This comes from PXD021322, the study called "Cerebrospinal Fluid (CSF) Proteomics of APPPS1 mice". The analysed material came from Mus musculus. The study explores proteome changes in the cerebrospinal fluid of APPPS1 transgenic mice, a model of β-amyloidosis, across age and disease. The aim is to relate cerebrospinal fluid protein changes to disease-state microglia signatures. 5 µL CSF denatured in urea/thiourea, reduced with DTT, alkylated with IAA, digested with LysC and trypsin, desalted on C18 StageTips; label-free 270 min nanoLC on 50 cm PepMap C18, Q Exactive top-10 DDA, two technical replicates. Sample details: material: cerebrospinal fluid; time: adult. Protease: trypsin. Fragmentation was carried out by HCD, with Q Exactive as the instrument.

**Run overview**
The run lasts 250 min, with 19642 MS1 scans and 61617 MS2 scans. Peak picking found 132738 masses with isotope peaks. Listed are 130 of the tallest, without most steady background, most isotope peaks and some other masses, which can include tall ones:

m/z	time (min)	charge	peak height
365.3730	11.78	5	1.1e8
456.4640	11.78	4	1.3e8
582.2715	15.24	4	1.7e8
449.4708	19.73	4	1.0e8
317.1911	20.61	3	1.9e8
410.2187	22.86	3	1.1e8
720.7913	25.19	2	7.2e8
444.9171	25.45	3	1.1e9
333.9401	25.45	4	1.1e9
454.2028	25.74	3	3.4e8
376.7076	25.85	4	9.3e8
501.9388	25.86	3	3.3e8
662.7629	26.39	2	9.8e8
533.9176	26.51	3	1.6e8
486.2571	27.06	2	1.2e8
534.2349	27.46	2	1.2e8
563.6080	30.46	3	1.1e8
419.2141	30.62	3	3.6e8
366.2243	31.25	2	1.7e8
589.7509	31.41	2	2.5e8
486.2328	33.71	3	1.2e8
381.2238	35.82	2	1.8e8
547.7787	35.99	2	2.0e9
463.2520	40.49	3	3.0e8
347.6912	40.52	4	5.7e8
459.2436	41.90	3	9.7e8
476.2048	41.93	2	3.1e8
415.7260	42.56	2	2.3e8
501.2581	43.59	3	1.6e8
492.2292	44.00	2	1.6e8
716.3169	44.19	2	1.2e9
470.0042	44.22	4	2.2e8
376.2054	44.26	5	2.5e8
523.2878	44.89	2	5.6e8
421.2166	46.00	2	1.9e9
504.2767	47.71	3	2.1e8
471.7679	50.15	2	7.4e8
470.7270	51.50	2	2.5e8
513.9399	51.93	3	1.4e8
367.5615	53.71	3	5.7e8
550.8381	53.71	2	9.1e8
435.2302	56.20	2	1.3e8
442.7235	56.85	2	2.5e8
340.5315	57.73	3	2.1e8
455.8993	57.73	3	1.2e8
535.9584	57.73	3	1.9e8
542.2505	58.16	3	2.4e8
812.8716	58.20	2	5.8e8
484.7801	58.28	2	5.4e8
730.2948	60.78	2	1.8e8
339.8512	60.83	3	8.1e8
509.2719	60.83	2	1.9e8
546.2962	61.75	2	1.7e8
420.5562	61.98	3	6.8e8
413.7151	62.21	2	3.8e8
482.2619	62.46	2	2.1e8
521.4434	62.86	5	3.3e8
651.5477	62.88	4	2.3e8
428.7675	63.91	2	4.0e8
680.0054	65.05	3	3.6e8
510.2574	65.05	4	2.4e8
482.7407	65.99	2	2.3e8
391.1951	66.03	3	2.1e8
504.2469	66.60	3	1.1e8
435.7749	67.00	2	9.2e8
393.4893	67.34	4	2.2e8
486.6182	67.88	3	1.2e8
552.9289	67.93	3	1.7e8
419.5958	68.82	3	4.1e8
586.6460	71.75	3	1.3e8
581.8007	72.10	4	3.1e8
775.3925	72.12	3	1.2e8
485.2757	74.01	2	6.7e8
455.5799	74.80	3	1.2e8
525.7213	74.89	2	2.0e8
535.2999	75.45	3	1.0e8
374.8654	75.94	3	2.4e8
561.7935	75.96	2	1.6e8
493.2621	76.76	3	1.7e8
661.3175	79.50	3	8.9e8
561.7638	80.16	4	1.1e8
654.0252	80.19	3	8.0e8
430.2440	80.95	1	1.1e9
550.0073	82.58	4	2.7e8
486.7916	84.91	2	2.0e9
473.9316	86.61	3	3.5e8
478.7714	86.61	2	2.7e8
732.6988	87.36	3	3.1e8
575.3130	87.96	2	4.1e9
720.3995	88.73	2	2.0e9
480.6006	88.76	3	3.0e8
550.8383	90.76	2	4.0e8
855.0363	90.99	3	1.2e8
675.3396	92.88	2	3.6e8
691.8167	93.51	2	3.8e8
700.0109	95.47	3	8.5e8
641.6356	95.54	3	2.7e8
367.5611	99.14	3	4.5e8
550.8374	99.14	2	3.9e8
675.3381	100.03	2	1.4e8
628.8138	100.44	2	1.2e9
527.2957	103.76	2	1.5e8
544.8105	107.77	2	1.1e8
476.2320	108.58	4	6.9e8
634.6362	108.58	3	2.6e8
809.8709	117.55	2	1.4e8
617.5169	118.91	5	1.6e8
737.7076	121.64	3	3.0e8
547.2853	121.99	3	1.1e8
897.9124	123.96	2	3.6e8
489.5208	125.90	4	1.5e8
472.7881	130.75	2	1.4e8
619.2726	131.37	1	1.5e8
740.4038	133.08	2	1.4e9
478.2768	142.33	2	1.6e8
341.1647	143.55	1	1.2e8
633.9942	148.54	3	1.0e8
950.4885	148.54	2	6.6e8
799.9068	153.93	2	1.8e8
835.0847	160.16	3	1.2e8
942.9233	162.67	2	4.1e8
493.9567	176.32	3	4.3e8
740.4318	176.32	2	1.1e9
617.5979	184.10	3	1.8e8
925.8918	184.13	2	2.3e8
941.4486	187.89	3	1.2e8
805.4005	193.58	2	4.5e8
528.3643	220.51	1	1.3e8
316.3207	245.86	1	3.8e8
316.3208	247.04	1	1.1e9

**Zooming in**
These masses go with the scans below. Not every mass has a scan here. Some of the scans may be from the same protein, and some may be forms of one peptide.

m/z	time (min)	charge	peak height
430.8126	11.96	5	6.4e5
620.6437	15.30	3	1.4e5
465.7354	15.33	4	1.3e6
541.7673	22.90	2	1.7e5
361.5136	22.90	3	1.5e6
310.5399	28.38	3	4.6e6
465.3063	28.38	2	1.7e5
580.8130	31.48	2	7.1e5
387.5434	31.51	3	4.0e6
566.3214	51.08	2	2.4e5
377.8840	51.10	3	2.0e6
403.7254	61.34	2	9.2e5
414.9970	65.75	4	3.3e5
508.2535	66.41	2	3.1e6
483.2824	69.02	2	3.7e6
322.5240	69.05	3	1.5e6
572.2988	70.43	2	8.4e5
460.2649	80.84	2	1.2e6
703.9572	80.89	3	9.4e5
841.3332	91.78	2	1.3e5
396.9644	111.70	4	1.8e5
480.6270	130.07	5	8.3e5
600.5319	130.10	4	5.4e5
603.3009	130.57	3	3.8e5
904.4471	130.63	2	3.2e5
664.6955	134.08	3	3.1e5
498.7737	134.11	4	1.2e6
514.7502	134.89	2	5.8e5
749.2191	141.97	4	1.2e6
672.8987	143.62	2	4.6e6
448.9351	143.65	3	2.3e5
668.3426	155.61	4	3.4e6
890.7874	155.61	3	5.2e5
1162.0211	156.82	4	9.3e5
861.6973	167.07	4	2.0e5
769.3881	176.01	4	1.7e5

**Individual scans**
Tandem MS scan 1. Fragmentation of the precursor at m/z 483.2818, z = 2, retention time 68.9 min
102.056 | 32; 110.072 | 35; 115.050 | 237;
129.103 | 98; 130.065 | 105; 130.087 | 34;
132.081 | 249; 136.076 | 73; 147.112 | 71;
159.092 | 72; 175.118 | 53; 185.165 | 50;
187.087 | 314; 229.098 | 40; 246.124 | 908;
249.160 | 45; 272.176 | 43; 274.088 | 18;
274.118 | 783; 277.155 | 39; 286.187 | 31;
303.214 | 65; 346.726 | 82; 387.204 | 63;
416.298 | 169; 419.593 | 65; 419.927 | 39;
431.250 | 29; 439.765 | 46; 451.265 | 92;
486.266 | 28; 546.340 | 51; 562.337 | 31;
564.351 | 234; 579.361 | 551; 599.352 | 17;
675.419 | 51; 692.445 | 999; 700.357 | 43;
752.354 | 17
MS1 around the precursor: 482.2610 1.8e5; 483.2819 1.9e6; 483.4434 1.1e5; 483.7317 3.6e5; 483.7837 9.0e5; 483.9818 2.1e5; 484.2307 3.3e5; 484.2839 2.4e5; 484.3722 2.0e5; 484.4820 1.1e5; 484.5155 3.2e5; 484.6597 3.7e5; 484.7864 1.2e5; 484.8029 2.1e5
Annotated peaks:
| m/z | ion |
|---|---|
| 147.112 | y1 |
| 303.214 | y2 |
| 416.298 | y3 |
| 579.361 | y4 |
| 692.445 | y5 |
| 346.726 | y5²⁺ |
| 439.765 | y6²⁺ |
| 274.118 | b2 |
| 387.204 | b3 |
| 129.103 | y1-H2O |
| 130.087 | y1-NH3 |
| 286.187 | y2-NH3 |
| 562.337 | y4-NH3 |
| 675.419 | y5-NH3 |
| 431.250 | y6-NH3²⁺ |
| 246.124 | a2 |
| 249.160 | int(LY-CO) |
| 277.155 | int(LY) |
| 546.340 | int(LYLR) |
| 136.076 | Imm-Y |
| 159.092 | Imm-W |
ID: SWLYLRK - confident
From: Platelet-activating factor acetylhydrolase (Pla2g7, Q60963)

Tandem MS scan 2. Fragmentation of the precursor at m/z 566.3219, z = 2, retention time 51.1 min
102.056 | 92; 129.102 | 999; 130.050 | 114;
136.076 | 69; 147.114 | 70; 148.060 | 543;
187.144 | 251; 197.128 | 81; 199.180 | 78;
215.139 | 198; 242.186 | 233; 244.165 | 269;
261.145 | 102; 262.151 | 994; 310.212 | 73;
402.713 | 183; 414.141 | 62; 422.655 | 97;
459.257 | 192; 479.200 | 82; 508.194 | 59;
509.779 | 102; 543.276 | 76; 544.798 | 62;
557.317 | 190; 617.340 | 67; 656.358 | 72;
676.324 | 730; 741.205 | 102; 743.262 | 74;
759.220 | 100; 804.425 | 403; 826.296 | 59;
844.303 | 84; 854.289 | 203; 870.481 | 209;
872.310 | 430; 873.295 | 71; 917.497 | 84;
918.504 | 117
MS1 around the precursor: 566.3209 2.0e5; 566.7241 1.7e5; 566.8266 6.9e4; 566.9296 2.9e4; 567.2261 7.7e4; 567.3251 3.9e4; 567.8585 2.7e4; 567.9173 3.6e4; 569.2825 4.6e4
Annotated peaks:
| m/z | ion |
|---|---|
| 262.151 | y2 |
| 676.324 | y6 |
| 804.425 | y7 |
| 402.713 | y7²⁺ |
| 917.497 | y8 |
| 459.257 | y8²⁺ |
| 509.779 | y9²⁺ |
| 215.139 | b2 |
| 870.481 | b8 |
| 197.128 | b2-H2O |
| 310.212 | b3-H2O |
| 187.144 | a2 |
| 557.317 | p-H2O²⁺ |
| 242.186 | int(LK) |
| 102.056 | Imm-E |
ID: LTLKGEIDSR - confident
From: Platelet-activating factor acetylhydrolase (Pla2g7, Q60963)

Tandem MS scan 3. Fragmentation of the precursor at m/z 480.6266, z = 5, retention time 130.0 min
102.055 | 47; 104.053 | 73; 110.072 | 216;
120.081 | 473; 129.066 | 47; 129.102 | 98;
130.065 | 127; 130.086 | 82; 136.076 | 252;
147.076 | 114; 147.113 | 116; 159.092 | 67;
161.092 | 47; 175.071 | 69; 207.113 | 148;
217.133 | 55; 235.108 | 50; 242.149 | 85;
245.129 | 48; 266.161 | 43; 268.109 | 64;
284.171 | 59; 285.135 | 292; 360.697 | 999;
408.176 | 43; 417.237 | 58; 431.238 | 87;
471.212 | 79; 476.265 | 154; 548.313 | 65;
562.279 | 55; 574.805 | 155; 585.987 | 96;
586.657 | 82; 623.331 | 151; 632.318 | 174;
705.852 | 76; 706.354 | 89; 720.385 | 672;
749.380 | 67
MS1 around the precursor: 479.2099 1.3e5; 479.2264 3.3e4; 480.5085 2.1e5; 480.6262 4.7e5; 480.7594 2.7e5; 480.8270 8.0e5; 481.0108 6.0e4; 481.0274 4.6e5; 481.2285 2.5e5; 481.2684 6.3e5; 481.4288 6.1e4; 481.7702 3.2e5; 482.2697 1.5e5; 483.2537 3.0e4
Annotated peaks:
| m/z | ion |
|---|---|
| 147.113 | y1 |
| 284.171 | y2 |
| 431.238 | y3 |
| 562.279 | y4 |
| 574.805 | y9²⁺ |
| 632.318 | y10²⁺ |
| 705.852 | y11²⁺ |
| 285.135 | b2 |
| 471.212 | b3 |
| 408.176 | b6²⁺ |
| 129.102 | y1-H2O |
| 130.086 | y1-NH3 |
| 266.161 | y2-H2O |
| 104.053 | Imm-M |
| 110.072 | Imm-H |
| 120.081 | Imm-F |
| 159.092 | Imm-W |
| 706.354 | y11²⁺ isotope |
ID: FHWQDTSSFDFRPSVMFHK - confident
From: Platelet-activating factor acetylhydrolase (Pla2g7, Q60963)

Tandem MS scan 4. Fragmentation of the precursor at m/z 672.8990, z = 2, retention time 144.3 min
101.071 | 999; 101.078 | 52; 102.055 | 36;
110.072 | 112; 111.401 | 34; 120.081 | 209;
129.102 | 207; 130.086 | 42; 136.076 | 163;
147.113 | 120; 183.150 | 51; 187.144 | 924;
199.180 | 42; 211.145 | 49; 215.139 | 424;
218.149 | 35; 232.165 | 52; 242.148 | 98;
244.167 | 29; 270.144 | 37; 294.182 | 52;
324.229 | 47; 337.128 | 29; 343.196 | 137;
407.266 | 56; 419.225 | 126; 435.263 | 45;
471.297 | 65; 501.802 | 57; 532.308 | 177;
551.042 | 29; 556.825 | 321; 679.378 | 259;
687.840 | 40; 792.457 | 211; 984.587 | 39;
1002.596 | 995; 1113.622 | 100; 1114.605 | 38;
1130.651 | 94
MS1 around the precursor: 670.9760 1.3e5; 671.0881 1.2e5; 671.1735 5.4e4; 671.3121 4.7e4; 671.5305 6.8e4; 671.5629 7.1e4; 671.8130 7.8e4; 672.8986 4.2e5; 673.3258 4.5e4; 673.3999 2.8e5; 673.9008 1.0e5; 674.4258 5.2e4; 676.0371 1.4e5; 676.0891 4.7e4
Annotated peaks:
| m/z | ion |
|---|---|
| 147.113 | y1 |
| 218.149 | y2 |
| 419.225 | y4 |
| 532.308 | y5 |
| 679.378 | y6 |
| 792.457 | y7 |
| 1002.596 | y9 |
| 501.802 | y9²⁺ |
| 1130.651 | y10 |
| 215.139 | b2 |
| 343.196 | b3 |
| 129.102 | y1-H2O |
| 130.086 | y1-NH3 |
| 984.587 | y9-H2O |
| 1113.622 | y10-NH3 |
| 556.825 | y10-H2O²⁺ |
| 187.144 | a2 |
| 183.150 | int(PL-CO) |
| 211.145 | int(PL) |
| 242.148 | int(LQ) |
| 324.229 | int(PLL) |
| 471.297 | int(PLLF) |
| 101.071 | Imm-Q |
| 120.081 | Imm-F |
ID: TLQPLLFINSAK - confident
From: Platelet-activating factor acetylhydrolase (Pla2g7, Q60963)

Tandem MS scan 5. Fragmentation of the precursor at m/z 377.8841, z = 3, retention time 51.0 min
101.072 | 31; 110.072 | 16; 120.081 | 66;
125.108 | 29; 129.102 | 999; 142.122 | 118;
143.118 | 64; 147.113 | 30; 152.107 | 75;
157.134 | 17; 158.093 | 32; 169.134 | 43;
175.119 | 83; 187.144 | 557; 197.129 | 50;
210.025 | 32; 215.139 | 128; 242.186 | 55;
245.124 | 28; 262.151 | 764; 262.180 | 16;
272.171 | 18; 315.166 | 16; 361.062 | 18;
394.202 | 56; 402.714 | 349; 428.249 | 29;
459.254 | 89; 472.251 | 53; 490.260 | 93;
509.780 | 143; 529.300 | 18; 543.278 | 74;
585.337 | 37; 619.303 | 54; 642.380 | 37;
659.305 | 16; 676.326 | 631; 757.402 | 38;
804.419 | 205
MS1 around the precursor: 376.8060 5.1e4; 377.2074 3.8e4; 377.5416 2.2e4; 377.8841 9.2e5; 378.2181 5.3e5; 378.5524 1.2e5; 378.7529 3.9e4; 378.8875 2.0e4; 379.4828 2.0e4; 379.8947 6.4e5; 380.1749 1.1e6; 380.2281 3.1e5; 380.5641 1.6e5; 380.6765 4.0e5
Same neutral mass as scan 2, in a different charge state and at about the same time. Shared peaks include that scan's b2, y2, y6, y7, y7²⁺, y8²⁺ and y9²⁺.
Annotated peaks:
| m/z | ion |
|---|---|
| 175.119 | y1 |
| 262.151 | y2 |
| 490.260 | y4 |
| 619.303 | y5 |
| 676.326 | y6 |
| 804.419 | y7 |
| 402.714 | y7²⁺ |
| 459.254 | y8²⁺ |
| 509.780 | y9²⁺ |
| 215.139 | b2 |
| 642.380 | b6 |
| 158.093 | y1-NH3 |
| 245.124 | y2-NH3 |
| 472.251 | y4-H2O |
| 659.305 | y6-NH3 |
| 394.202 | y7-NH3²⁺ |
| 197.129 | b2-H2O |
| 187.144 | a2 |
| 242.186 | int(LK) |
| 315.166 | int(KGE) |
| 428.249 | int(LKGE) |
ID: LTLKGEIDSR - confident
From: Platelet-activating factor acetylhydrolase (Pla2g7, Q60963)

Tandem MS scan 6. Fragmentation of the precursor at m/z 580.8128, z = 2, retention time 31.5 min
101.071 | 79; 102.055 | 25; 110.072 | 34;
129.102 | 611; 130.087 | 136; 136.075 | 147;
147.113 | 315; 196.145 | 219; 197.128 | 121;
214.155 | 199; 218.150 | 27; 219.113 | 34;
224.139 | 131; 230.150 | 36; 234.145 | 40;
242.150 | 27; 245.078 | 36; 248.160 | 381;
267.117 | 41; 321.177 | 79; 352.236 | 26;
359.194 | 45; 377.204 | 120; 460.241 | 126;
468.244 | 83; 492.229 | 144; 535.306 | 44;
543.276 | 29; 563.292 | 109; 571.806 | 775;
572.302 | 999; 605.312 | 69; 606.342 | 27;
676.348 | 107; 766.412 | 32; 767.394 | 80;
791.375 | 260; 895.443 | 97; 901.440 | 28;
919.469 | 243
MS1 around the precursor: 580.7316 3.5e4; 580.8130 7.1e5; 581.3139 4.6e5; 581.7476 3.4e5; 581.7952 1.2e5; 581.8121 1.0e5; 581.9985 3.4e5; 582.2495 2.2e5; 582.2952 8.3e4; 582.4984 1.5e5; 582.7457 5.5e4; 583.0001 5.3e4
Annotated peaks:
| m/z | ion |
|---|---|
| 147.113 | y1 |
| 248.160 | y2 |
| 377.204 | y3 |
| 492.229 | y4 |
| 605.312 | y5 |
| 676.348 | y6 |
| 791.375 | y7 |
| 919.469 | y8 |
| 460.241 | y8²⁺ |
| 242.150 | b2 |
| 129.102 | y1-H2O |
| 130.087 | y1-NH3 |
| 230.150 | y2-H2O |
| 359.194 | y3-H2O |
| 224.139 | b2-H2O |
| 352.236 | b3-H2O |
| 468.244 | b4-NH3 |
| 766.412 | b7-H2O |
| 767.394 | b7-NH3 |
| 895.443 | b8-H2O |
| 101.071 | a1 |
| 214.155 | a2 |
| 571.806 | p-H2O²⁺ |
| 572.302 | p-NH3²⁺ |
| 245.078 | int(DE) |
| 102.055 | Imm-E |
ID: QLKDAIDETK - confident
From: Platelet-activating factor acetylhydrolase (Pla2g7, Q60963)

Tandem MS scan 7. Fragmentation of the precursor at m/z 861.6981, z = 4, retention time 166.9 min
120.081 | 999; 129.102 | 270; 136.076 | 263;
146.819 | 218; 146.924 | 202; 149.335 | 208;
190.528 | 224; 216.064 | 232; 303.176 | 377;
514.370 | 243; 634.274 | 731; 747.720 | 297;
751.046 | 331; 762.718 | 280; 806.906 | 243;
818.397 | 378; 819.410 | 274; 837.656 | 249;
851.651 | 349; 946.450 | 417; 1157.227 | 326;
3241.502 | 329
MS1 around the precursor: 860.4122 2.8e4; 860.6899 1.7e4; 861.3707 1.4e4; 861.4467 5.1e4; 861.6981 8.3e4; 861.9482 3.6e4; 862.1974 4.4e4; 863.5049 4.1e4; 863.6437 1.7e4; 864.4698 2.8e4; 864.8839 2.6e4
Annotated peaks:
| m/z | ion |
|---|---|
| 303.176 | y2 |
| 634.274 | y5 |
| 818.397 | y7 |
| 946.450 | y8 |
| 120.081 | Imm-F |
ID: QLKDAIDETKIALMGHSFGGATVLQALSEDQR as its M+1 isotope - tentative
From: Platelet-activating factor acetylhydrolase (Pla2g7, Q60963), if the peptide is right

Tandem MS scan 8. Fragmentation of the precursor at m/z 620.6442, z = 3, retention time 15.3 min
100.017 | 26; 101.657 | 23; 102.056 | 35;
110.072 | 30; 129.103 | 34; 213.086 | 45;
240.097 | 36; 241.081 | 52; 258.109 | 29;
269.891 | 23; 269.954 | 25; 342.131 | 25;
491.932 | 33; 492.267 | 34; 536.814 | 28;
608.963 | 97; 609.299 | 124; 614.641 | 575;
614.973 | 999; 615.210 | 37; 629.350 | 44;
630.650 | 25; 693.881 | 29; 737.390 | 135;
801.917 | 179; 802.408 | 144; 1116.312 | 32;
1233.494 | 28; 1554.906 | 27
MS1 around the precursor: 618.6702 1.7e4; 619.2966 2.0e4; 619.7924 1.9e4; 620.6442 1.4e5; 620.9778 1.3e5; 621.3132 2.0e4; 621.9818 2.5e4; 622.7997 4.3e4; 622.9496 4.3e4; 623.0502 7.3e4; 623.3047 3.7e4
Annotated peaks:
| m/z | ion |
|---|---|
| 629.350 | y10²⁺ |
| 693.881 | y11²⁺ |
| 737.390 | y12²⁺ |
| 491.932 | y12³⁺ |
| 801.917 | y13²⁺ |
| 258.109 | b2 |
| 240.097 | b2-H2O |
| 241.081 | b2-NH3 |
| 614.641 | p-H2O³⁺ |
| 614.973 | p-NH3³⁺ |
| 102.056 | Imm-E |
| 492.267 | y12³⁺ isotope |
ID: QEESESVRKEQVQQR - fairly confident
From: Platelet-activating factor acetylhydrolase (Pla2g7, Q60963)

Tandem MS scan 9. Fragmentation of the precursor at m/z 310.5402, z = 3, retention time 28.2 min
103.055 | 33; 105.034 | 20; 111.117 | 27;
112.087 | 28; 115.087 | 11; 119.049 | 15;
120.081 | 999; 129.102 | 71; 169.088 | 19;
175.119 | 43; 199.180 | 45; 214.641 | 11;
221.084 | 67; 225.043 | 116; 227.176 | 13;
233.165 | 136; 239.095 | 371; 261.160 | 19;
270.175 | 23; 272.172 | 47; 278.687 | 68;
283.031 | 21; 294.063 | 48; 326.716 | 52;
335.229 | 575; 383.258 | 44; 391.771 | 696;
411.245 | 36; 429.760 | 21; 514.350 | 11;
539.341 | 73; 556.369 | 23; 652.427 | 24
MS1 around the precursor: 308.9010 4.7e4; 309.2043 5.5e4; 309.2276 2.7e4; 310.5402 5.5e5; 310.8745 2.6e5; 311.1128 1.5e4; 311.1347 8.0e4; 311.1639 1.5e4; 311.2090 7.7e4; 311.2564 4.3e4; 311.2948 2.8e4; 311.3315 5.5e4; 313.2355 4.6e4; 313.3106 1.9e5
Annotated peaks:
| m/z | ion |
|---|---|
| 175.119 | y1 |
| 272.172 | y2 |
| 214.641 | y3²⁺ |
| 556.369 | y4 |
| 278.687 | y4²⁺ |
| 335.229 | y5²⁺ |
| 391.771 | y6²⁺ |
| 261.160 | b2 |
| 411.245 | y3-NH3 |
| 539.341 | y4-NH3 |
| 270.175 | y4-NH3²⁺ |
| 652.427 | y5-NH3 |
| 326.716 | y5-NH3²⁺ |
| 383.258 | y6-NH3²⁺ |
| 233.165 | a2 |
| 199.180 | int(LL-CO) |
| 227.176 | int(LL) |
| 112.087 | Imm-R-NH3 |
| 120.081 | Imm-F |
ID: FLLKRPR - confident
From: Serine (or cysteine) peptidase inhibitor, clade A, member 1C (Serpina1c, A0A0R4J0X5)

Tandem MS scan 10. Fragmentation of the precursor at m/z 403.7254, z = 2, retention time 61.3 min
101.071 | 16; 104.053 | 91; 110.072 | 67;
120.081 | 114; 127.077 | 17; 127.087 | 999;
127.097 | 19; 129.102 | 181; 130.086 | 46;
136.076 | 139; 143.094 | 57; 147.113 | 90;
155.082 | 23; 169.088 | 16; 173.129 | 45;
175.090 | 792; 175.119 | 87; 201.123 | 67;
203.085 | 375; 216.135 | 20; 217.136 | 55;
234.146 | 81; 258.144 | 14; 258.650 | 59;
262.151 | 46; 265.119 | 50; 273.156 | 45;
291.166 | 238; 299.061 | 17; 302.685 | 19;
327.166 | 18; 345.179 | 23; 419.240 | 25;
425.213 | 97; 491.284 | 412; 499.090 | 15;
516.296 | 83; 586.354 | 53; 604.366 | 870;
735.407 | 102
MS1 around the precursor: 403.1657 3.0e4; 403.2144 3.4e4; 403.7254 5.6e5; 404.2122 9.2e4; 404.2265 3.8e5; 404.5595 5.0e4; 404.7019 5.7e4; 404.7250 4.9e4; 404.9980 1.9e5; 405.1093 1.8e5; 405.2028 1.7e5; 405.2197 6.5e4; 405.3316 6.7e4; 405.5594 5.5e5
Annotated peaks: no ion series assigned
ID: no peptide assigned

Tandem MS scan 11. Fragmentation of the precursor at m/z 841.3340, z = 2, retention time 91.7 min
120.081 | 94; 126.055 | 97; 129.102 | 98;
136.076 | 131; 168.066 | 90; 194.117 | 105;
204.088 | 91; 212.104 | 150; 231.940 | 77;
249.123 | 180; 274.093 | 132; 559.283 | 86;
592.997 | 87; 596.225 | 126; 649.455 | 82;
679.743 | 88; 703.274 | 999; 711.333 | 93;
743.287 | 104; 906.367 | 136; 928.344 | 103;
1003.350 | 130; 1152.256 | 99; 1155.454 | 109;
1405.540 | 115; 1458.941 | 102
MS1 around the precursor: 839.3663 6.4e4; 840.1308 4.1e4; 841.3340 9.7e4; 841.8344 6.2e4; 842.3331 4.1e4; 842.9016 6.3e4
Annotated peaks:
| m/z | ion |
|---|---|
| 596.225 | y4 |
| 743.287 | y5 |
| 1405.540 | y10 |
| 703.274 | y10²⁺ |
| 249.123 | a2 |
| 212.104 | int(PN) |
| 120.081 | Imm-F |
| 136.076 | Imm-Y |
ID: FEPNC(+57.02)QYFC(+57.02)TC(+57.02)R - fairly confident
From: CCN family member 3 (Ccn3, Q64299)

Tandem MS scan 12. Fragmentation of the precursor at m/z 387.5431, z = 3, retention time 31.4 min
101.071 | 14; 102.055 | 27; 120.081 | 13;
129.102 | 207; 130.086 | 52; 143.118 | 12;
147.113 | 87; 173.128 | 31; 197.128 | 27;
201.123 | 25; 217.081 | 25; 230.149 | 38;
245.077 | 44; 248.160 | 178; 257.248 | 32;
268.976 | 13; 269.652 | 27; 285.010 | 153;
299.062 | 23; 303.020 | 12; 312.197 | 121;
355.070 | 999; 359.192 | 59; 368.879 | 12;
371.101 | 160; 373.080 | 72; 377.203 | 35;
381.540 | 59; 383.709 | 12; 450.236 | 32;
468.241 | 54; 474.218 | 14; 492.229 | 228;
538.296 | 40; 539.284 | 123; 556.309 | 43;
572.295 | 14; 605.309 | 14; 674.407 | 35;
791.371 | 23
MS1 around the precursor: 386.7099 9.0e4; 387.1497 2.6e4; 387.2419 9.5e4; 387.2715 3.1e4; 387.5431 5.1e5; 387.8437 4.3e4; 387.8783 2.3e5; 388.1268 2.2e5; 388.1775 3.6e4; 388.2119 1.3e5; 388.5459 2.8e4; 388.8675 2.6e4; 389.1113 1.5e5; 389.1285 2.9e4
The same neutral mass as scan 6, in a different charge state and at about the same time. Recurring here: scan 6's y1, y2, y3, y4, y5 and y7.
Annotated peaks:
| m/z | ion |
|---|---|
| 147.113 | y1 |
| 248.160 | y2 |
| 377.203 | y3 |
| 492.229 | y4 |
| 605.309 | y5 |
| 791.371 | y7 |
| 556.309 | b5 |
| 129.102 | y1-H2O |
| 130.086 | y1-NH3 |
| 230.149 | y2-H2O |
| 359.192 | y3-H2O |
| 474.218 | y4-H2O |
| 468.241 | b4-NH3 |
| 538.296 | b5-H2O |
| 539.284 | b5-NH3 |
| 269.652 | b5-H2O²⁺ |
| 383.709 | b7-H2O²⁺ |
| 101.071 | a1 |
| 381.540 | p-H2O³⁺ |
| 102.055 | Imm-E |
ID: QLKDAIDETK - confident
From: Platelet-activating factor acetylhydrolase (Pla2g7, Q60963)

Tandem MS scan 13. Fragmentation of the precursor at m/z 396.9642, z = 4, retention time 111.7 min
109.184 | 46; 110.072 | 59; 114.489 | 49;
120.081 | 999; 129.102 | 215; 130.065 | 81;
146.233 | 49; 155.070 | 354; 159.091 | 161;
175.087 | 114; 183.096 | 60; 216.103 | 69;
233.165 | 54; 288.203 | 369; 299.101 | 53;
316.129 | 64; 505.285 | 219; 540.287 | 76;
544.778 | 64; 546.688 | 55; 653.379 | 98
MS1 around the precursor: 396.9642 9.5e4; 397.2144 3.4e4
Annotated peaks:
| m/z | ion |
|---|---|
| 288.203 | y2 |
| 540.287 | y4 |
| 653.379 | y5 |
| 505.285 | y8²⁺ |
| 233.165 | a2 |
| 316.129 | int(WE) |
| 110.072 | Imm-H |
| 120.081 | Imm-F |
| 159.091 | Imm-W |
ID: LFWEPMKIHDIR - fairly confident
From: Glutathione peroxidase 3 (Gpx3, P46412)

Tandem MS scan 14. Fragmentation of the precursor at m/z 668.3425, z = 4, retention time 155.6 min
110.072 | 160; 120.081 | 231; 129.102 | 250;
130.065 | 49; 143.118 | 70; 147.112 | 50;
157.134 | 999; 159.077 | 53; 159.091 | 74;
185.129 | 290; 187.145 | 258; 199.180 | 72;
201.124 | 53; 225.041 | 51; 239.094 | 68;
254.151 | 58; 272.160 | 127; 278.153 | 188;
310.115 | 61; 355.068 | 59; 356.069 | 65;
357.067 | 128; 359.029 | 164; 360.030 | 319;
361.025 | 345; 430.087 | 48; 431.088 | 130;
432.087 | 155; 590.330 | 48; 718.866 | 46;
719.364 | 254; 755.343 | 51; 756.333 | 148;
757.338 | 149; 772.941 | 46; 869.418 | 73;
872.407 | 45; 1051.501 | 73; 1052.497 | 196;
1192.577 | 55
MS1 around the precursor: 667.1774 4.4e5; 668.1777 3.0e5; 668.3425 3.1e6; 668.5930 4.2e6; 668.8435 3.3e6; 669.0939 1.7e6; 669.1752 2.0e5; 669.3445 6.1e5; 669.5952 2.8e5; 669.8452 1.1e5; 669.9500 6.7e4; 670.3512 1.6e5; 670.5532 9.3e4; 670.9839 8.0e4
Annotated peaks:
| m/z | ion |
|---|---|
| 147.112 | y1 |
| 278.153 | y2 |
| 755.343 | y7 |
| 1051.501 | y19²⁺ |
| 185.129 | b2 |
| 272.160 | b3 |
| 129.102 | y1-H2O |
| 1192.577 | y11-H2O |
| 254.151 | b3-H2O |
| 157.134 | a2 |
| 310.115 | int(HGD) |
| 110.072 | Imm-H |
| 120.081 | Imm-F |
ID: ALSAILDIEHGDPKENVLGSAFDMK - fairly confident
From: Platelet-activating factor acetylhydrolase (Pla2g7, Q60963)

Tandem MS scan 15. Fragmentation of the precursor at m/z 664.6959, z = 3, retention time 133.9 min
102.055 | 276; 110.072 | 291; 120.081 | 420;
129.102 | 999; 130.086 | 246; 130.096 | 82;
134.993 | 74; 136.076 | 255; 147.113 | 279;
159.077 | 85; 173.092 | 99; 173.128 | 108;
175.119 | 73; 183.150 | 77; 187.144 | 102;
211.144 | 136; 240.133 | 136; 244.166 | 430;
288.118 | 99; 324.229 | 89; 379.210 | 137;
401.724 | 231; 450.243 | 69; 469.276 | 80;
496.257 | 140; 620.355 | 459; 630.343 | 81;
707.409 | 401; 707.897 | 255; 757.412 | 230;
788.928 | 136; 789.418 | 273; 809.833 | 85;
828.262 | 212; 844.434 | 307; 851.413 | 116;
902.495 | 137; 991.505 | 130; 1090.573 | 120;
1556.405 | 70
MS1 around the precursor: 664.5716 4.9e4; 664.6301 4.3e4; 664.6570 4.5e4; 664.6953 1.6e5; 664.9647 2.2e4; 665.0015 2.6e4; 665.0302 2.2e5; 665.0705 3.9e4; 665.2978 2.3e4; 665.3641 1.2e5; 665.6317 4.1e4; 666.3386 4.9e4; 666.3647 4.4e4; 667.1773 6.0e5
Annotated peaks:
| m/z | ion |
|---|---|
| 175.119 | y1 |
| 450.243 | y4 |
| 620.355 | y6 |
| 757.412 | y7 |
| 379.210 | y7²⁺ |
| 844.434 | y8 |
| 991.505 | y9 |
| 496.257 | y9²⁺ |
| 1090.573 | y10 |
| 707.409 | y13²⁺ |
| 788.928 | y14²⁺ |
| 159.077 | b2 |
| 288.118 | b3 |
| 789.418 | b7 |
| 902.495 | b8 |
| 183.150 | int(PL-CO) |
| 211.144 | int(PL) |
| 324.229 | int(PLI) |
| 102.055 | Imm-E |
| 110.072 | Imm-H |
| 120.081 | Imm-F |
| 136.076 | Imm-Y |
ID: TGEKYPLIVFSHGLGAFR - confident
From: Platelet-activating factor acetylhydrolase (Pla2g7, Q60963)

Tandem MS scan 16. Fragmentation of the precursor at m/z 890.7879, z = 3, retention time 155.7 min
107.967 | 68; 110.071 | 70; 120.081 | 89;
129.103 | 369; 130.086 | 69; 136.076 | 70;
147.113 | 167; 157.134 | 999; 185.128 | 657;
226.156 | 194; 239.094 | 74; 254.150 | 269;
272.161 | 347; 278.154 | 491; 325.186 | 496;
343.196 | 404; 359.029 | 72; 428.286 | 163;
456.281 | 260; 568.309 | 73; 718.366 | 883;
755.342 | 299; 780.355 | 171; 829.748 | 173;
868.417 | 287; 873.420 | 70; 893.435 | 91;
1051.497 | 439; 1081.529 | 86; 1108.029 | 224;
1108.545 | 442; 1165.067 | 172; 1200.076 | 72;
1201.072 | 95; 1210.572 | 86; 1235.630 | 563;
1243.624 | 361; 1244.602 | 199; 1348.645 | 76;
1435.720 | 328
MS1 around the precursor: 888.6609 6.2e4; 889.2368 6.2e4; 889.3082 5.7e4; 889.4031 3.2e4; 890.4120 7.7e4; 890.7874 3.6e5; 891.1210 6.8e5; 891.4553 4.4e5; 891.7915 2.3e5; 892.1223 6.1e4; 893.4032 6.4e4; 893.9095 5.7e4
Same neutral mass as scan 14, at another charge and at about the same time. Shared peaks include that scan's b2, b3, y1, y2, y7 and y19²⁺.
Annotated peaks:
| m/z | ion |
|---|---|
| 147.113 | y1 |
| 278.154 | y2 |
| 755.342 | y7 |
| 868.417 | y8 |
| 1081.529 | y10 |
| 1210.572 | y11 |
| 1435.720 | y13 |
| 718.366 | y13²⁺ |
| 1051.497 | y19²⁺ |
| 1108.029 | y20²⁺ |
| 1200.076 | y22²⁺ |
| 1243.624 | y23²⁺ |
| 185.128 | b2 |
| 272.161 | b3 |
| 343.196 | b4 |
| 456.281 | b5 |
| 1235.630 | b12 |
| 129.103 | y1-H2O |
| 130.086 | y1-NH3 |
| 254.150 | b3-H2O |
| 325.186 | b4-H2O |
| 157.134 | a2 |
| 428.286 | a5 |
| 226.156 | int(PK) |
| 568.309 | int(PKENV) |
| 110.071 | Imm-H |
| 120.081 | Imm-F |
ID: ALSAILDIEHGDPKENVLGSAFDMK - confident
From: Platelet-activating factor acetylhydrolase (Pla2g7, Q60963)

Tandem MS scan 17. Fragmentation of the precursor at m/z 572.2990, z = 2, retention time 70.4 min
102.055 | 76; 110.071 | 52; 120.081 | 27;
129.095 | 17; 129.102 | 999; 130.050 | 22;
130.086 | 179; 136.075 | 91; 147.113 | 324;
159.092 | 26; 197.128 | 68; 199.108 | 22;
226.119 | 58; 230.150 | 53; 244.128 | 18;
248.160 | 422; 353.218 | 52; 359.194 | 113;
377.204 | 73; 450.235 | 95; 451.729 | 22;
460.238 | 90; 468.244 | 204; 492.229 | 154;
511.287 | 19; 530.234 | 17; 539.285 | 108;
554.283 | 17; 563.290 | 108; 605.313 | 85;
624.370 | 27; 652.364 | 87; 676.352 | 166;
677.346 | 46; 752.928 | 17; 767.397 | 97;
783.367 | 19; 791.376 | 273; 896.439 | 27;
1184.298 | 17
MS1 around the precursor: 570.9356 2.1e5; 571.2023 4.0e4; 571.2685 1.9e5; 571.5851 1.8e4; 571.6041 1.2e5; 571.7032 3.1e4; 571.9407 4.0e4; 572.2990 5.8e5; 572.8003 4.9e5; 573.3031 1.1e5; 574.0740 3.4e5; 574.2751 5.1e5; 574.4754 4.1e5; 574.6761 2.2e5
Relative to scan 12, this peptide measures about 17.02 Da lighter. Recurring here: scan 12's y1, y2, y3, y4, y5 and y7. Shifted by that mass: that scan's b5 to 539.285.
Annotated peaks:
| m/z | ion |
|---|---|
| 147.113 | y1 |
| 248.160 | y2 |
| 377.204 | y3 |
| 492.229 | y4 |
| 605.313 | y5 |
| 676.352 | y6 |
| 791.376 | y7 |
| 460.238 | y8²⁺ |
| 353.218 | b3 |
| 468.244 | b4 |
| 539.285 | b5 |
| 652.364 | b6 |
| 767.397 | b7 |
| 896.439 | b8 |
| 129.102 | y1-H2O |
| 130.086 | y1-NH3 |
| 230.150 | y2-H2O |
| 359.194 | y3-H2O |
| 451.729 | y8-NH3²⁺ |
| 450.235 | b4-H2O |
| 197.128 | a2 |
| 511.287 | a5 |
| 624.370 | a6 |
| 563.290 | p-H2O²⁺ |
| 244.128 | int(KD) |
| 102.055 | Imm-E |
ID: (-17.03)-QLKDAIDETK - confident
From: Platelet-activating factor acetylhydrolase (Pla2g7, Q60963)

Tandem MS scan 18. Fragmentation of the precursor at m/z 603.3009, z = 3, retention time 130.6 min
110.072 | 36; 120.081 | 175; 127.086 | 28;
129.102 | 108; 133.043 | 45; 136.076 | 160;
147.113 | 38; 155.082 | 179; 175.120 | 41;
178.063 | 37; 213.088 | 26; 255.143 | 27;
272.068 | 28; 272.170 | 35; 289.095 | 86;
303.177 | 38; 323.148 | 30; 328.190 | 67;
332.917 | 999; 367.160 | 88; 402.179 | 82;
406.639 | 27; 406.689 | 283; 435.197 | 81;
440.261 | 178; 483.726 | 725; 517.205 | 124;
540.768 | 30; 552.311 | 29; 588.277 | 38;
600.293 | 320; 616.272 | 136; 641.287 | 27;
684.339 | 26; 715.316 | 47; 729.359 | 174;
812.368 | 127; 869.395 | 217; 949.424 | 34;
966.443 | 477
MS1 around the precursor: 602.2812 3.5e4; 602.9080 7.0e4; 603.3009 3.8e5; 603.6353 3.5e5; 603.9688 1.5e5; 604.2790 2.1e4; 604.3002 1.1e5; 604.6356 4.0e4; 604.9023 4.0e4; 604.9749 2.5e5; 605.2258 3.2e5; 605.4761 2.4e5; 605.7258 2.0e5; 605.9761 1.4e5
Annotated peaks:
| m/z | ion |
|---|---|
| 175.120 | y1 |
| 272.170 | y2 |
| 440.261 | y4 |
| 600.293 | y5 |
| 715.316 | y6 |
| 812.368 | y7 |
| 406.689 | y7²⁺ |
| 869.395 | y8 |
| 435.197 | y8²⁺ |
| 966.443 | y9 |
| 483.726 | y9²⁺ |
| 289.095 | b2 |
| 402.179 | b3 |
| 517.205 | b4 |
| 616.272 | b5 |
| 729.359 | b6 |
| 255.143 | y2-NH3 |
| 949.424 | y9-NH3 |
| 272.068 | b2-NH3 |
| 133.043 | a1 |
| 588.277 | a5 |
| 127.086 | int(PG-CO) |
| 155.082 | int(PG) |
| 213.088 | int(PD) |
| 367.160 | int(PGPD) |
ID: C(+57.02)QLDVLLPGPDC(+57.02)PAPR - confident
From: CCN family member 3 (Ccn3, Q64299)

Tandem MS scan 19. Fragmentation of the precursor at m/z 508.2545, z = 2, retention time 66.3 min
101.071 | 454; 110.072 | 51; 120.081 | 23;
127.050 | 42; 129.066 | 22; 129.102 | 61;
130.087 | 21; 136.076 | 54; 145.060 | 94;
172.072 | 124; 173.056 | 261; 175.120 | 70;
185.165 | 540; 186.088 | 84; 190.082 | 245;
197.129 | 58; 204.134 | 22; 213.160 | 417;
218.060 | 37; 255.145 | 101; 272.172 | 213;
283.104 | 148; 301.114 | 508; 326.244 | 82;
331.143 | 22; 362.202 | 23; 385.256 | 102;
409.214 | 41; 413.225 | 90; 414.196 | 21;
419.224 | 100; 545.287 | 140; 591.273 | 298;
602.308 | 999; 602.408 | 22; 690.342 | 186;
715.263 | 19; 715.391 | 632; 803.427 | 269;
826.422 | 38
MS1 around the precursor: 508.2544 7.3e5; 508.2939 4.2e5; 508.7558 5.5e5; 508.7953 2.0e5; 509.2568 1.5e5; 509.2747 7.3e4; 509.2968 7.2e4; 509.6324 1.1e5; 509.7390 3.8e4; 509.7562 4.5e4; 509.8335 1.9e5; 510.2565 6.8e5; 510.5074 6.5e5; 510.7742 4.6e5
Annotated peaks:
| m/z | ion |
|---|---|
| 175.120 | y1 |
| 272.172 | y2 |
| 385.256 | y3 |
| 545.287 | y4 |
| 602.308 | y5 |
| 715.391 | y6 |
| 173.056 | b2 |
| 301.114 | b3 |
| 414.196 | b4 |
| 255.145 | y2-NH3 |
| 826.422 | y7-NH3 |
| 283.104 | b3-H2O |
| 145.060 | a2 |
| 186.088 | int(GQ) |
| 218.060 | int(GC(+57.02)) |
| 331.143 | int(IGC(+57.02)) |
| 101.071 | Imm-Q |
ID: DGQIGC(+57.02)LPR - confident
From: CCN family member 3 (Ccn3, Q64299)

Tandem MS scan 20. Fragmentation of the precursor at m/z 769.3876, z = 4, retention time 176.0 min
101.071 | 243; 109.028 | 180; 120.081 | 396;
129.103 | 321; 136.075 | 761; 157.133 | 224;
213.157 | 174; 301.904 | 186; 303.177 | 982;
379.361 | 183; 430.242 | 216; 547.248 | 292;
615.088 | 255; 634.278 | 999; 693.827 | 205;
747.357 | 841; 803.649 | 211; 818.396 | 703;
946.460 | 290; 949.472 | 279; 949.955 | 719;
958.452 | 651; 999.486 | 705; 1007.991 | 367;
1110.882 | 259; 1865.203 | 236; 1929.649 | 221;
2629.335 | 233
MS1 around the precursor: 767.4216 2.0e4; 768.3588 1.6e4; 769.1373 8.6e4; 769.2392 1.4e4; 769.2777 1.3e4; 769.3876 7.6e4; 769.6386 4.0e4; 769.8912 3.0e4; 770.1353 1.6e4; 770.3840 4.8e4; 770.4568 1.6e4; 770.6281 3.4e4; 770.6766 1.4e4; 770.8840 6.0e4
Annotated peaks:
| m/z | ion |
|---|---|
| 303.177 | y2 |
| 547.248 | y4 |
| 634.278 | y5 |
| 747.357 | y6 |
| 818.396 | y7 |
| 946.460 | y8 |
| 958.452 | b19²⁺ |
| 1007.991 | b20²⁺ |
| 949.472 | b19-H2O²⁺ |
| 949.955 | b19-NH3²⁺ |
| 999.486 | b20-NH3²⁺ |
| 213.157 | int(VL) |
| 101.071 | Imm-Q |
| 120.081 | Imm-F |
ID: DAIDETKIALMGHSFGGATVLQALSEDQR as its M+1 isotope - fairly confident
From: Platelet-activating factor acetylhydrolase (Pla2g7, Q60963)

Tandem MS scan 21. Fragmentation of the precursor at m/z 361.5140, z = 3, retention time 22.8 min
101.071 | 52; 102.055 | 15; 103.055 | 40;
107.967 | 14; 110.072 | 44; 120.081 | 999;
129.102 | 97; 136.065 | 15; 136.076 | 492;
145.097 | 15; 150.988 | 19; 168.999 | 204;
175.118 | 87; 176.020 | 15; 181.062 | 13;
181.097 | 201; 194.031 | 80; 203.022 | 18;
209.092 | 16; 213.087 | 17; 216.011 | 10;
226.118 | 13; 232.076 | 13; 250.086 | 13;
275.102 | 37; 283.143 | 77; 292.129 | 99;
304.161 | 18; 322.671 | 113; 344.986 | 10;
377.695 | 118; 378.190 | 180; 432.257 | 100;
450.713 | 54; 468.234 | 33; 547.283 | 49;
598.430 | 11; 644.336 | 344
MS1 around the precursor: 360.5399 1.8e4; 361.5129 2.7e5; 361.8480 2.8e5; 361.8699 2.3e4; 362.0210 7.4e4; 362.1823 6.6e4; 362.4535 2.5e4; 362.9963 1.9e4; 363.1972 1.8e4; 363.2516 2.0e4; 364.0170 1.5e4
Annotated peaks:
| m/z | ion |
|---|---|
| 175.118 | y1 |
| 304.161 | y2 |
| 432.257 | y3 |
| 547.283 | y4 |
| 644.336 | y5 |
| 322.671 | y5²⁺ |
| 468.234 | y7²⁺ |
| 377.695 | y6-H2O²⁺ |
| 378.190 | y6-NH3²⁺ |
| 283.143 | a2 |
| 213.087 | int(PD) |
| 226.118 | int(QP) |
| 292.129 | int(YQ) |
| 101.071 | Imm-Q |
| 102.055 | Imm-E |
| 120.081 | Imm-F |
| 136.076 | Imm-Y |
ID: FYQPDKER - confident
From: Platelet-activating factor acetylhydrolase (Pla2g7, Q60963)

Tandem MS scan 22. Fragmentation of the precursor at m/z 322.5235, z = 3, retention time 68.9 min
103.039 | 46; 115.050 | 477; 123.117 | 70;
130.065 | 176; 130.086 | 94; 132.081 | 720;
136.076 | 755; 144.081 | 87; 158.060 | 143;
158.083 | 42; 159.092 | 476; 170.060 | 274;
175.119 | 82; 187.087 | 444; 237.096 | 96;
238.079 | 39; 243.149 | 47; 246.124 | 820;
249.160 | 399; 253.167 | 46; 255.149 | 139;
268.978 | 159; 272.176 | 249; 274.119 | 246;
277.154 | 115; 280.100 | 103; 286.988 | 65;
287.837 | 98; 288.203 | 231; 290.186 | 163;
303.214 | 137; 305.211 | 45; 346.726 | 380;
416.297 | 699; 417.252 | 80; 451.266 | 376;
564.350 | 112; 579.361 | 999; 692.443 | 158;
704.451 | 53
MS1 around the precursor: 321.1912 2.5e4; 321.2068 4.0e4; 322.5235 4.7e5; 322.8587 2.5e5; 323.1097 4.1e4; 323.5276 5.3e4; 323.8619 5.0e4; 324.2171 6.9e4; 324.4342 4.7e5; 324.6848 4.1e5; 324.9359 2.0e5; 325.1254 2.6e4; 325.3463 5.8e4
The same neutral mass as scan 1, in a different charge state and at about the same time. Recurring here: scan 1's b2, y2, y3, y4, y5 and y5²⁺.
Annotated peaks:
| m/z | ion |
|---|---|
| 303.214 | y2 |
| 416.297 | y3 |
| 579.361 | y4 |
| 290.186 | y4²⁺ |
| 692.443 | y5 |
| 346.726 | y5²⁺ |
| 274.119 | b2 |
| 130.086 | y1-NH3 |
| 246.124 | a2 |
| 249.160 | int(LY-CO) |
| 277.154 | int(LY) |
| 136.076 | Imm-Y |
| 159.092 | Imm-W |
ID: SWLYLRK - fairly confident
From: Platelet-activating factor acetylhydrolase (Pla2g7, Q60963)

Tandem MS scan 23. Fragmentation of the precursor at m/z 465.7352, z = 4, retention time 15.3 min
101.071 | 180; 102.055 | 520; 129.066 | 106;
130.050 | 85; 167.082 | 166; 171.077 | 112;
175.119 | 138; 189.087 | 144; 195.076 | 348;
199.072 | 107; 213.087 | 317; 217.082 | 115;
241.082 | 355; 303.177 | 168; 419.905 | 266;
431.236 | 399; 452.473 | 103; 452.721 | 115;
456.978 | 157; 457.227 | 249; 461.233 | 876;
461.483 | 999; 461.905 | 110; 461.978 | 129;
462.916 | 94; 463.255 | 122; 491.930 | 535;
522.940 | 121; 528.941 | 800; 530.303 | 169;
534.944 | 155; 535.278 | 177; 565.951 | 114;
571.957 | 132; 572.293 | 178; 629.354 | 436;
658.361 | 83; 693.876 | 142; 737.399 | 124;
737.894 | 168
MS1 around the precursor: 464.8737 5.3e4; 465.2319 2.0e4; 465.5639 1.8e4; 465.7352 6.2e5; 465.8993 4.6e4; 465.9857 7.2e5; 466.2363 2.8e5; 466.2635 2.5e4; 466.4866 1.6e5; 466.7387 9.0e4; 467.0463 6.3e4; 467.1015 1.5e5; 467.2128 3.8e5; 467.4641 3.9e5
Same neutral mass as scan 8, in a different charge state and at about the same time. The peaks in common include scan 8's y10²⁺, y11²⁺ and y12³⁺.
Annotated peaks:
| m/z | ion |
|---|---|
| 175.119 | y1 |
| 303.177 | y2 |
| 431.236 | y3 |
| 530.303 | y4 |
| 658.361 | y5 |
| 629.354 | y10²⁺ |
| 419.905 | y10³⁺ |
| 693.876 | y11²⁺ |
| 462.916 | y11³⁺ |
| 491.930 | y12³⁺ |
| 534.944 | y13³⁺ |
| 241.082 | b2-NH3 |
| 101.071 | a1 |
| 461.233 | p-H2O⁴⁺ |
| 461.483 | p-NH3⁴⁺ |
| 189.087 | int(ES-CO) |
| 199.072 | int(ES-H2O) |
| 217.082 | int(ES) |
| 102.055 | Imm-E |
| 463.255 | y11³⁺ isotope |
| 535.278 | y13³⁺ isotope |
ID: QEESESVRKEQVQQR - confident
From: Platelet-activating factor acetylhydrolase (Pla2g7, Q60963)

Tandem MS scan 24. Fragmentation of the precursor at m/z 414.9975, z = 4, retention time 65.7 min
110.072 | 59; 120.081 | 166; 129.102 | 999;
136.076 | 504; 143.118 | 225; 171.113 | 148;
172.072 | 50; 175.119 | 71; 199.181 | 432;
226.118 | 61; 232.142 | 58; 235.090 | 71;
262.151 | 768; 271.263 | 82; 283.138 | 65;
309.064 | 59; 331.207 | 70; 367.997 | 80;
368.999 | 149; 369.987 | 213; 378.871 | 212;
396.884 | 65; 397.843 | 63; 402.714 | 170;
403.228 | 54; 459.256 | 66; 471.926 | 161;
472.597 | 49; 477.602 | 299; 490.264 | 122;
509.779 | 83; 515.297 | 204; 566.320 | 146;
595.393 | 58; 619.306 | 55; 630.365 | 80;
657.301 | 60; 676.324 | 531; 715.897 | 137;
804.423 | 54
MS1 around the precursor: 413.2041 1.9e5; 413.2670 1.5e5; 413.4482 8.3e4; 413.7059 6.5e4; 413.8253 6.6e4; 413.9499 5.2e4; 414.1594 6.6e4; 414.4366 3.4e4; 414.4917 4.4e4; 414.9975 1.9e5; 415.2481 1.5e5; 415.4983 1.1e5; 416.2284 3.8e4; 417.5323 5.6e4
Compared with scan 5, this peptide measures about 525.33 Da heavier. Shared peaks include that scan's y2, y4, y5, y6, y7, y7²⁺, y8²⁺ and y9²⁺.
Annotated peaks:
| m/z | ion |
|---|---|
| 175.119 | y1 |
| 262.151 | y2 |
| 490.264 | y4 |
| 619.306 | y5 |
| 676.324 | y6 |
| 804.423 | y7 |
| 402.714 | y7²⁺ |
| 459.256 | y8²⁺ |
| 509.779 | y9²⁺ |
| 566.320 | y10²⁺ |
| 630.365 | y11²⁺ |
| 715.897 | y13²⁺ |
| 477.602 | y13³⁺ |
| 515.297 | y14³⁺ |
| 199.181 | a2 |
| 143.118 | int(IG-CO) |
| 171.113 | int(IG) |
| 172.072 | int(GN) |
ID: IIGNKLTLKGEIDSR - confident
From: Platelet-activating factor acetylhydrolase (Pla2g7, Q60963)

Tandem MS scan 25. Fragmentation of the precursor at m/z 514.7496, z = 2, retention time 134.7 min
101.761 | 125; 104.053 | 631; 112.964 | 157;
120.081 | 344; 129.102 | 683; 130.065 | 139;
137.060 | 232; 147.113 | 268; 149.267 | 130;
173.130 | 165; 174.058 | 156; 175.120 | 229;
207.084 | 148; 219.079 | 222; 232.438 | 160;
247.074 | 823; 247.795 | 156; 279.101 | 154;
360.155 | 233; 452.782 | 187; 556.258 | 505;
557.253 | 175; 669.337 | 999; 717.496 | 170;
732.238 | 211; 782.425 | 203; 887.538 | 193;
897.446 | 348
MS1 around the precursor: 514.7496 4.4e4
Annotated peaks:
| m/z | ion |
|---|---|
| 175.120 | y1 |
| 556.258 | y4 |
| 669.337 | y5 |
| 782.425 | y6 |
| 897.446 | y7 |
| 247.074 | b2 |
| 360.155 | b3 |
| 219.079 | a2 |
| 104.053 | Imm-M |
ID: MDILSYMR - confident
From: Glutathione peroxidase 3 (Gpx3, P46412)

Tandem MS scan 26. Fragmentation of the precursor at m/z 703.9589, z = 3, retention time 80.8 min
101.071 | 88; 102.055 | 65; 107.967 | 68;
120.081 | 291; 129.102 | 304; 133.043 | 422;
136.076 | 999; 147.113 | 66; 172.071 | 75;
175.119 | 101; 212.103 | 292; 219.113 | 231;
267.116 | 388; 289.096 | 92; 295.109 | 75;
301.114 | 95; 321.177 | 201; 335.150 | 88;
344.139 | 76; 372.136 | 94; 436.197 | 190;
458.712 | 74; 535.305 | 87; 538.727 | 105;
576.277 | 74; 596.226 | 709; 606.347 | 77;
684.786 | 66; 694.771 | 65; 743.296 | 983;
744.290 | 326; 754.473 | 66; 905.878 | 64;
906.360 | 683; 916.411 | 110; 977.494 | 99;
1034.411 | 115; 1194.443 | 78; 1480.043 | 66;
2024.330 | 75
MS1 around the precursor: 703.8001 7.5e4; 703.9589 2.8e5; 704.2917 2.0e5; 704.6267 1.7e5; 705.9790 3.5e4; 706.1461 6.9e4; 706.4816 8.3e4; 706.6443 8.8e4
Annotated peaks:
| m/z | ion |
|---|---|
| 175.119 | y1 |
| 335.150 | y2 |
| 436.197 | y3 |
| 596.226 | y4 |
| 743.296 | y5 |
| 906.360 | y6 |
| 1034.411 | y7 |
| 1194.443 | y8 |
| 172.071 | b2 |
| 301.114 | b3 |
| 576.277 | b5 |
| 916.411 | b8 |
| 458.712 | b8²⁺ |
| 538.727 | b9²⁺ |
| 694.771 | y10-NH3²⁺ |
| 212.103 | int(PN) |
| 289.096 | int(C(+57.02)Q) |
| 372.136 | int(PNC(+57.02)) |
| 101.071 | Imm-Q |
| 102.055 | Imm-E |
| 120.081 | Imm-F |
| 133.043 | Imm-C(cam) |
| 136.076 | Imm-Y |
ID: NGEKFEPNC(+57.02)QYFC(+57.02)TC(+57.02)R - confident
From: CCN family member 3 (Ccn3, Q64299)

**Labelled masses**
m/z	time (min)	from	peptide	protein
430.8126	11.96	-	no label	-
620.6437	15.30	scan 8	QEESESVRKEQVQQR	Pla2g7
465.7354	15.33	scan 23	QEESESVRKEQVQQR	Pla2g7
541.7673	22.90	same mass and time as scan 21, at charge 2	FYQPDKER	Pla2g7
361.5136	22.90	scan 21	FYQPDKER	Pla2g7
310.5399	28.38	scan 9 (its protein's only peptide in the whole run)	FLLKRPR	Serpina1c (rests on one peptide)
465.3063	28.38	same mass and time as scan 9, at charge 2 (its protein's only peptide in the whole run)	FLLKRPR	Serpina1c (rests on one peptide)
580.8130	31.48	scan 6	QLKDAIDETK	Pla2g7
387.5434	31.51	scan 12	QLKDAIDETK	Pla2g7
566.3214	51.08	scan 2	LTLKGEIDSR	Pla2g7
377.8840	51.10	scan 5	LTLKGEIDSR	Pla2g7
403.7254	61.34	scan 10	no label	-
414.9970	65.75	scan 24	IIGNKLTLKGEIDSR	Pla2g7
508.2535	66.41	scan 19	DGQIGC(+57.02)LPR	Ccn3
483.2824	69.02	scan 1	SWLYLRK	Pla2g7
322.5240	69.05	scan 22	SWLYLRK	Pla2g7
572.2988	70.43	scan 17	(-17.03)-QLKDAIDETK	Pla2g7
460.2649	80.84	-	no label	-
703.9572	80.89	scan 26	NGEKFEPNC(+57.02)QYFC(+57.02)TC(+57.02)R	Ccn3
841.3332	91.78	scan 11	FEPNC(+57.02)QYFC(+57.02)TC(+57.02)R	Ccn3
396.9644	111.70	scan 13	LFWEPMKIHDIR	Gpx3
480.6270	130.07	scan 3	FHWQDTSSFDFRPSVMFHK	Pla2g7
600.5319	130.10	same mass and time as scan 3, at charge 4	FHWQDTSSFDFRPSVMFHK	Pla2g7
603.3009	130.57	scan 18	C(+57.02)QLDVLLPGPDC(+57.02)PAPR	Ccn3
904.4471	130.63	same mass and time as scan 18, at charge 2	C(+57.02)QLDVLLPGPDC(+57.02)PAPR	Ccn3
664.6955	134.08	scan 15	TGEKYPLIVFSHGLGAFR	Pla2g7
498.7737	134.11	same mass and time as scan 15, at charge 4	TGEKYPLIVFSHGLGAFR	Pla2g7
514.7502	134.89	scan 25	MDILSYMR	Gpx3
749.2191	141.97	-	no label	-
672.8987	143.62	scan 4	TLQPLLFINSAK	Pla2g7
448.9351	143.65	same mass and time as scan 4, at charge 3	TLQPLLFINSAK	Pla2g7
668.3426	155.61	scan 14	ALSAILDIEHGDPKENVLGSAFDMK	Pla2g7
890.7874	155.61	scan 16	ALSAILDIEHGDPKENVLGSAFDMK	Pla2g7
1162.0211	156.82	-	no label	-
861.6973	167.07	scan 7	QLKDAIDETKIALMGHSFGGATVLQALSEDQR as its M+1 isotope (uncertain)	Pla2g7, if the peptide is right
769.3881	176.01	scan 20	DAIDETKIALMGHSFGGATVLQALSEDQR as its M+1 isotope	Pla2g7

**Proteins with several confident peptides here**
- Scans 1, 2, 3, 4, 5, 6, 8, 12, 14, 15, 16, 17, 20, 21, 22, 23 and 24: 11 peptides of Platelet-activating factor acetylhydrolase (Pla2g7, Q60963). These scans cover residues 22-40, 139-156, 201-207, 210-224, 231-287, 309-320, 333-340 and 363-377 of its 440 residues. Scan 7 may belong here too.
- Scans 11, 18, 19 and 26: 4 peptides of CCN family member 3 (Ccn3, Q64299). These scans cover residues 113-153 of its 354 residues.
- Scans 13 and 25: 2 peptides of Glutathione peroxidase 3 (Gpx3, P46412). These scans cover residues 169-180 and 209-216 of its 226 residues.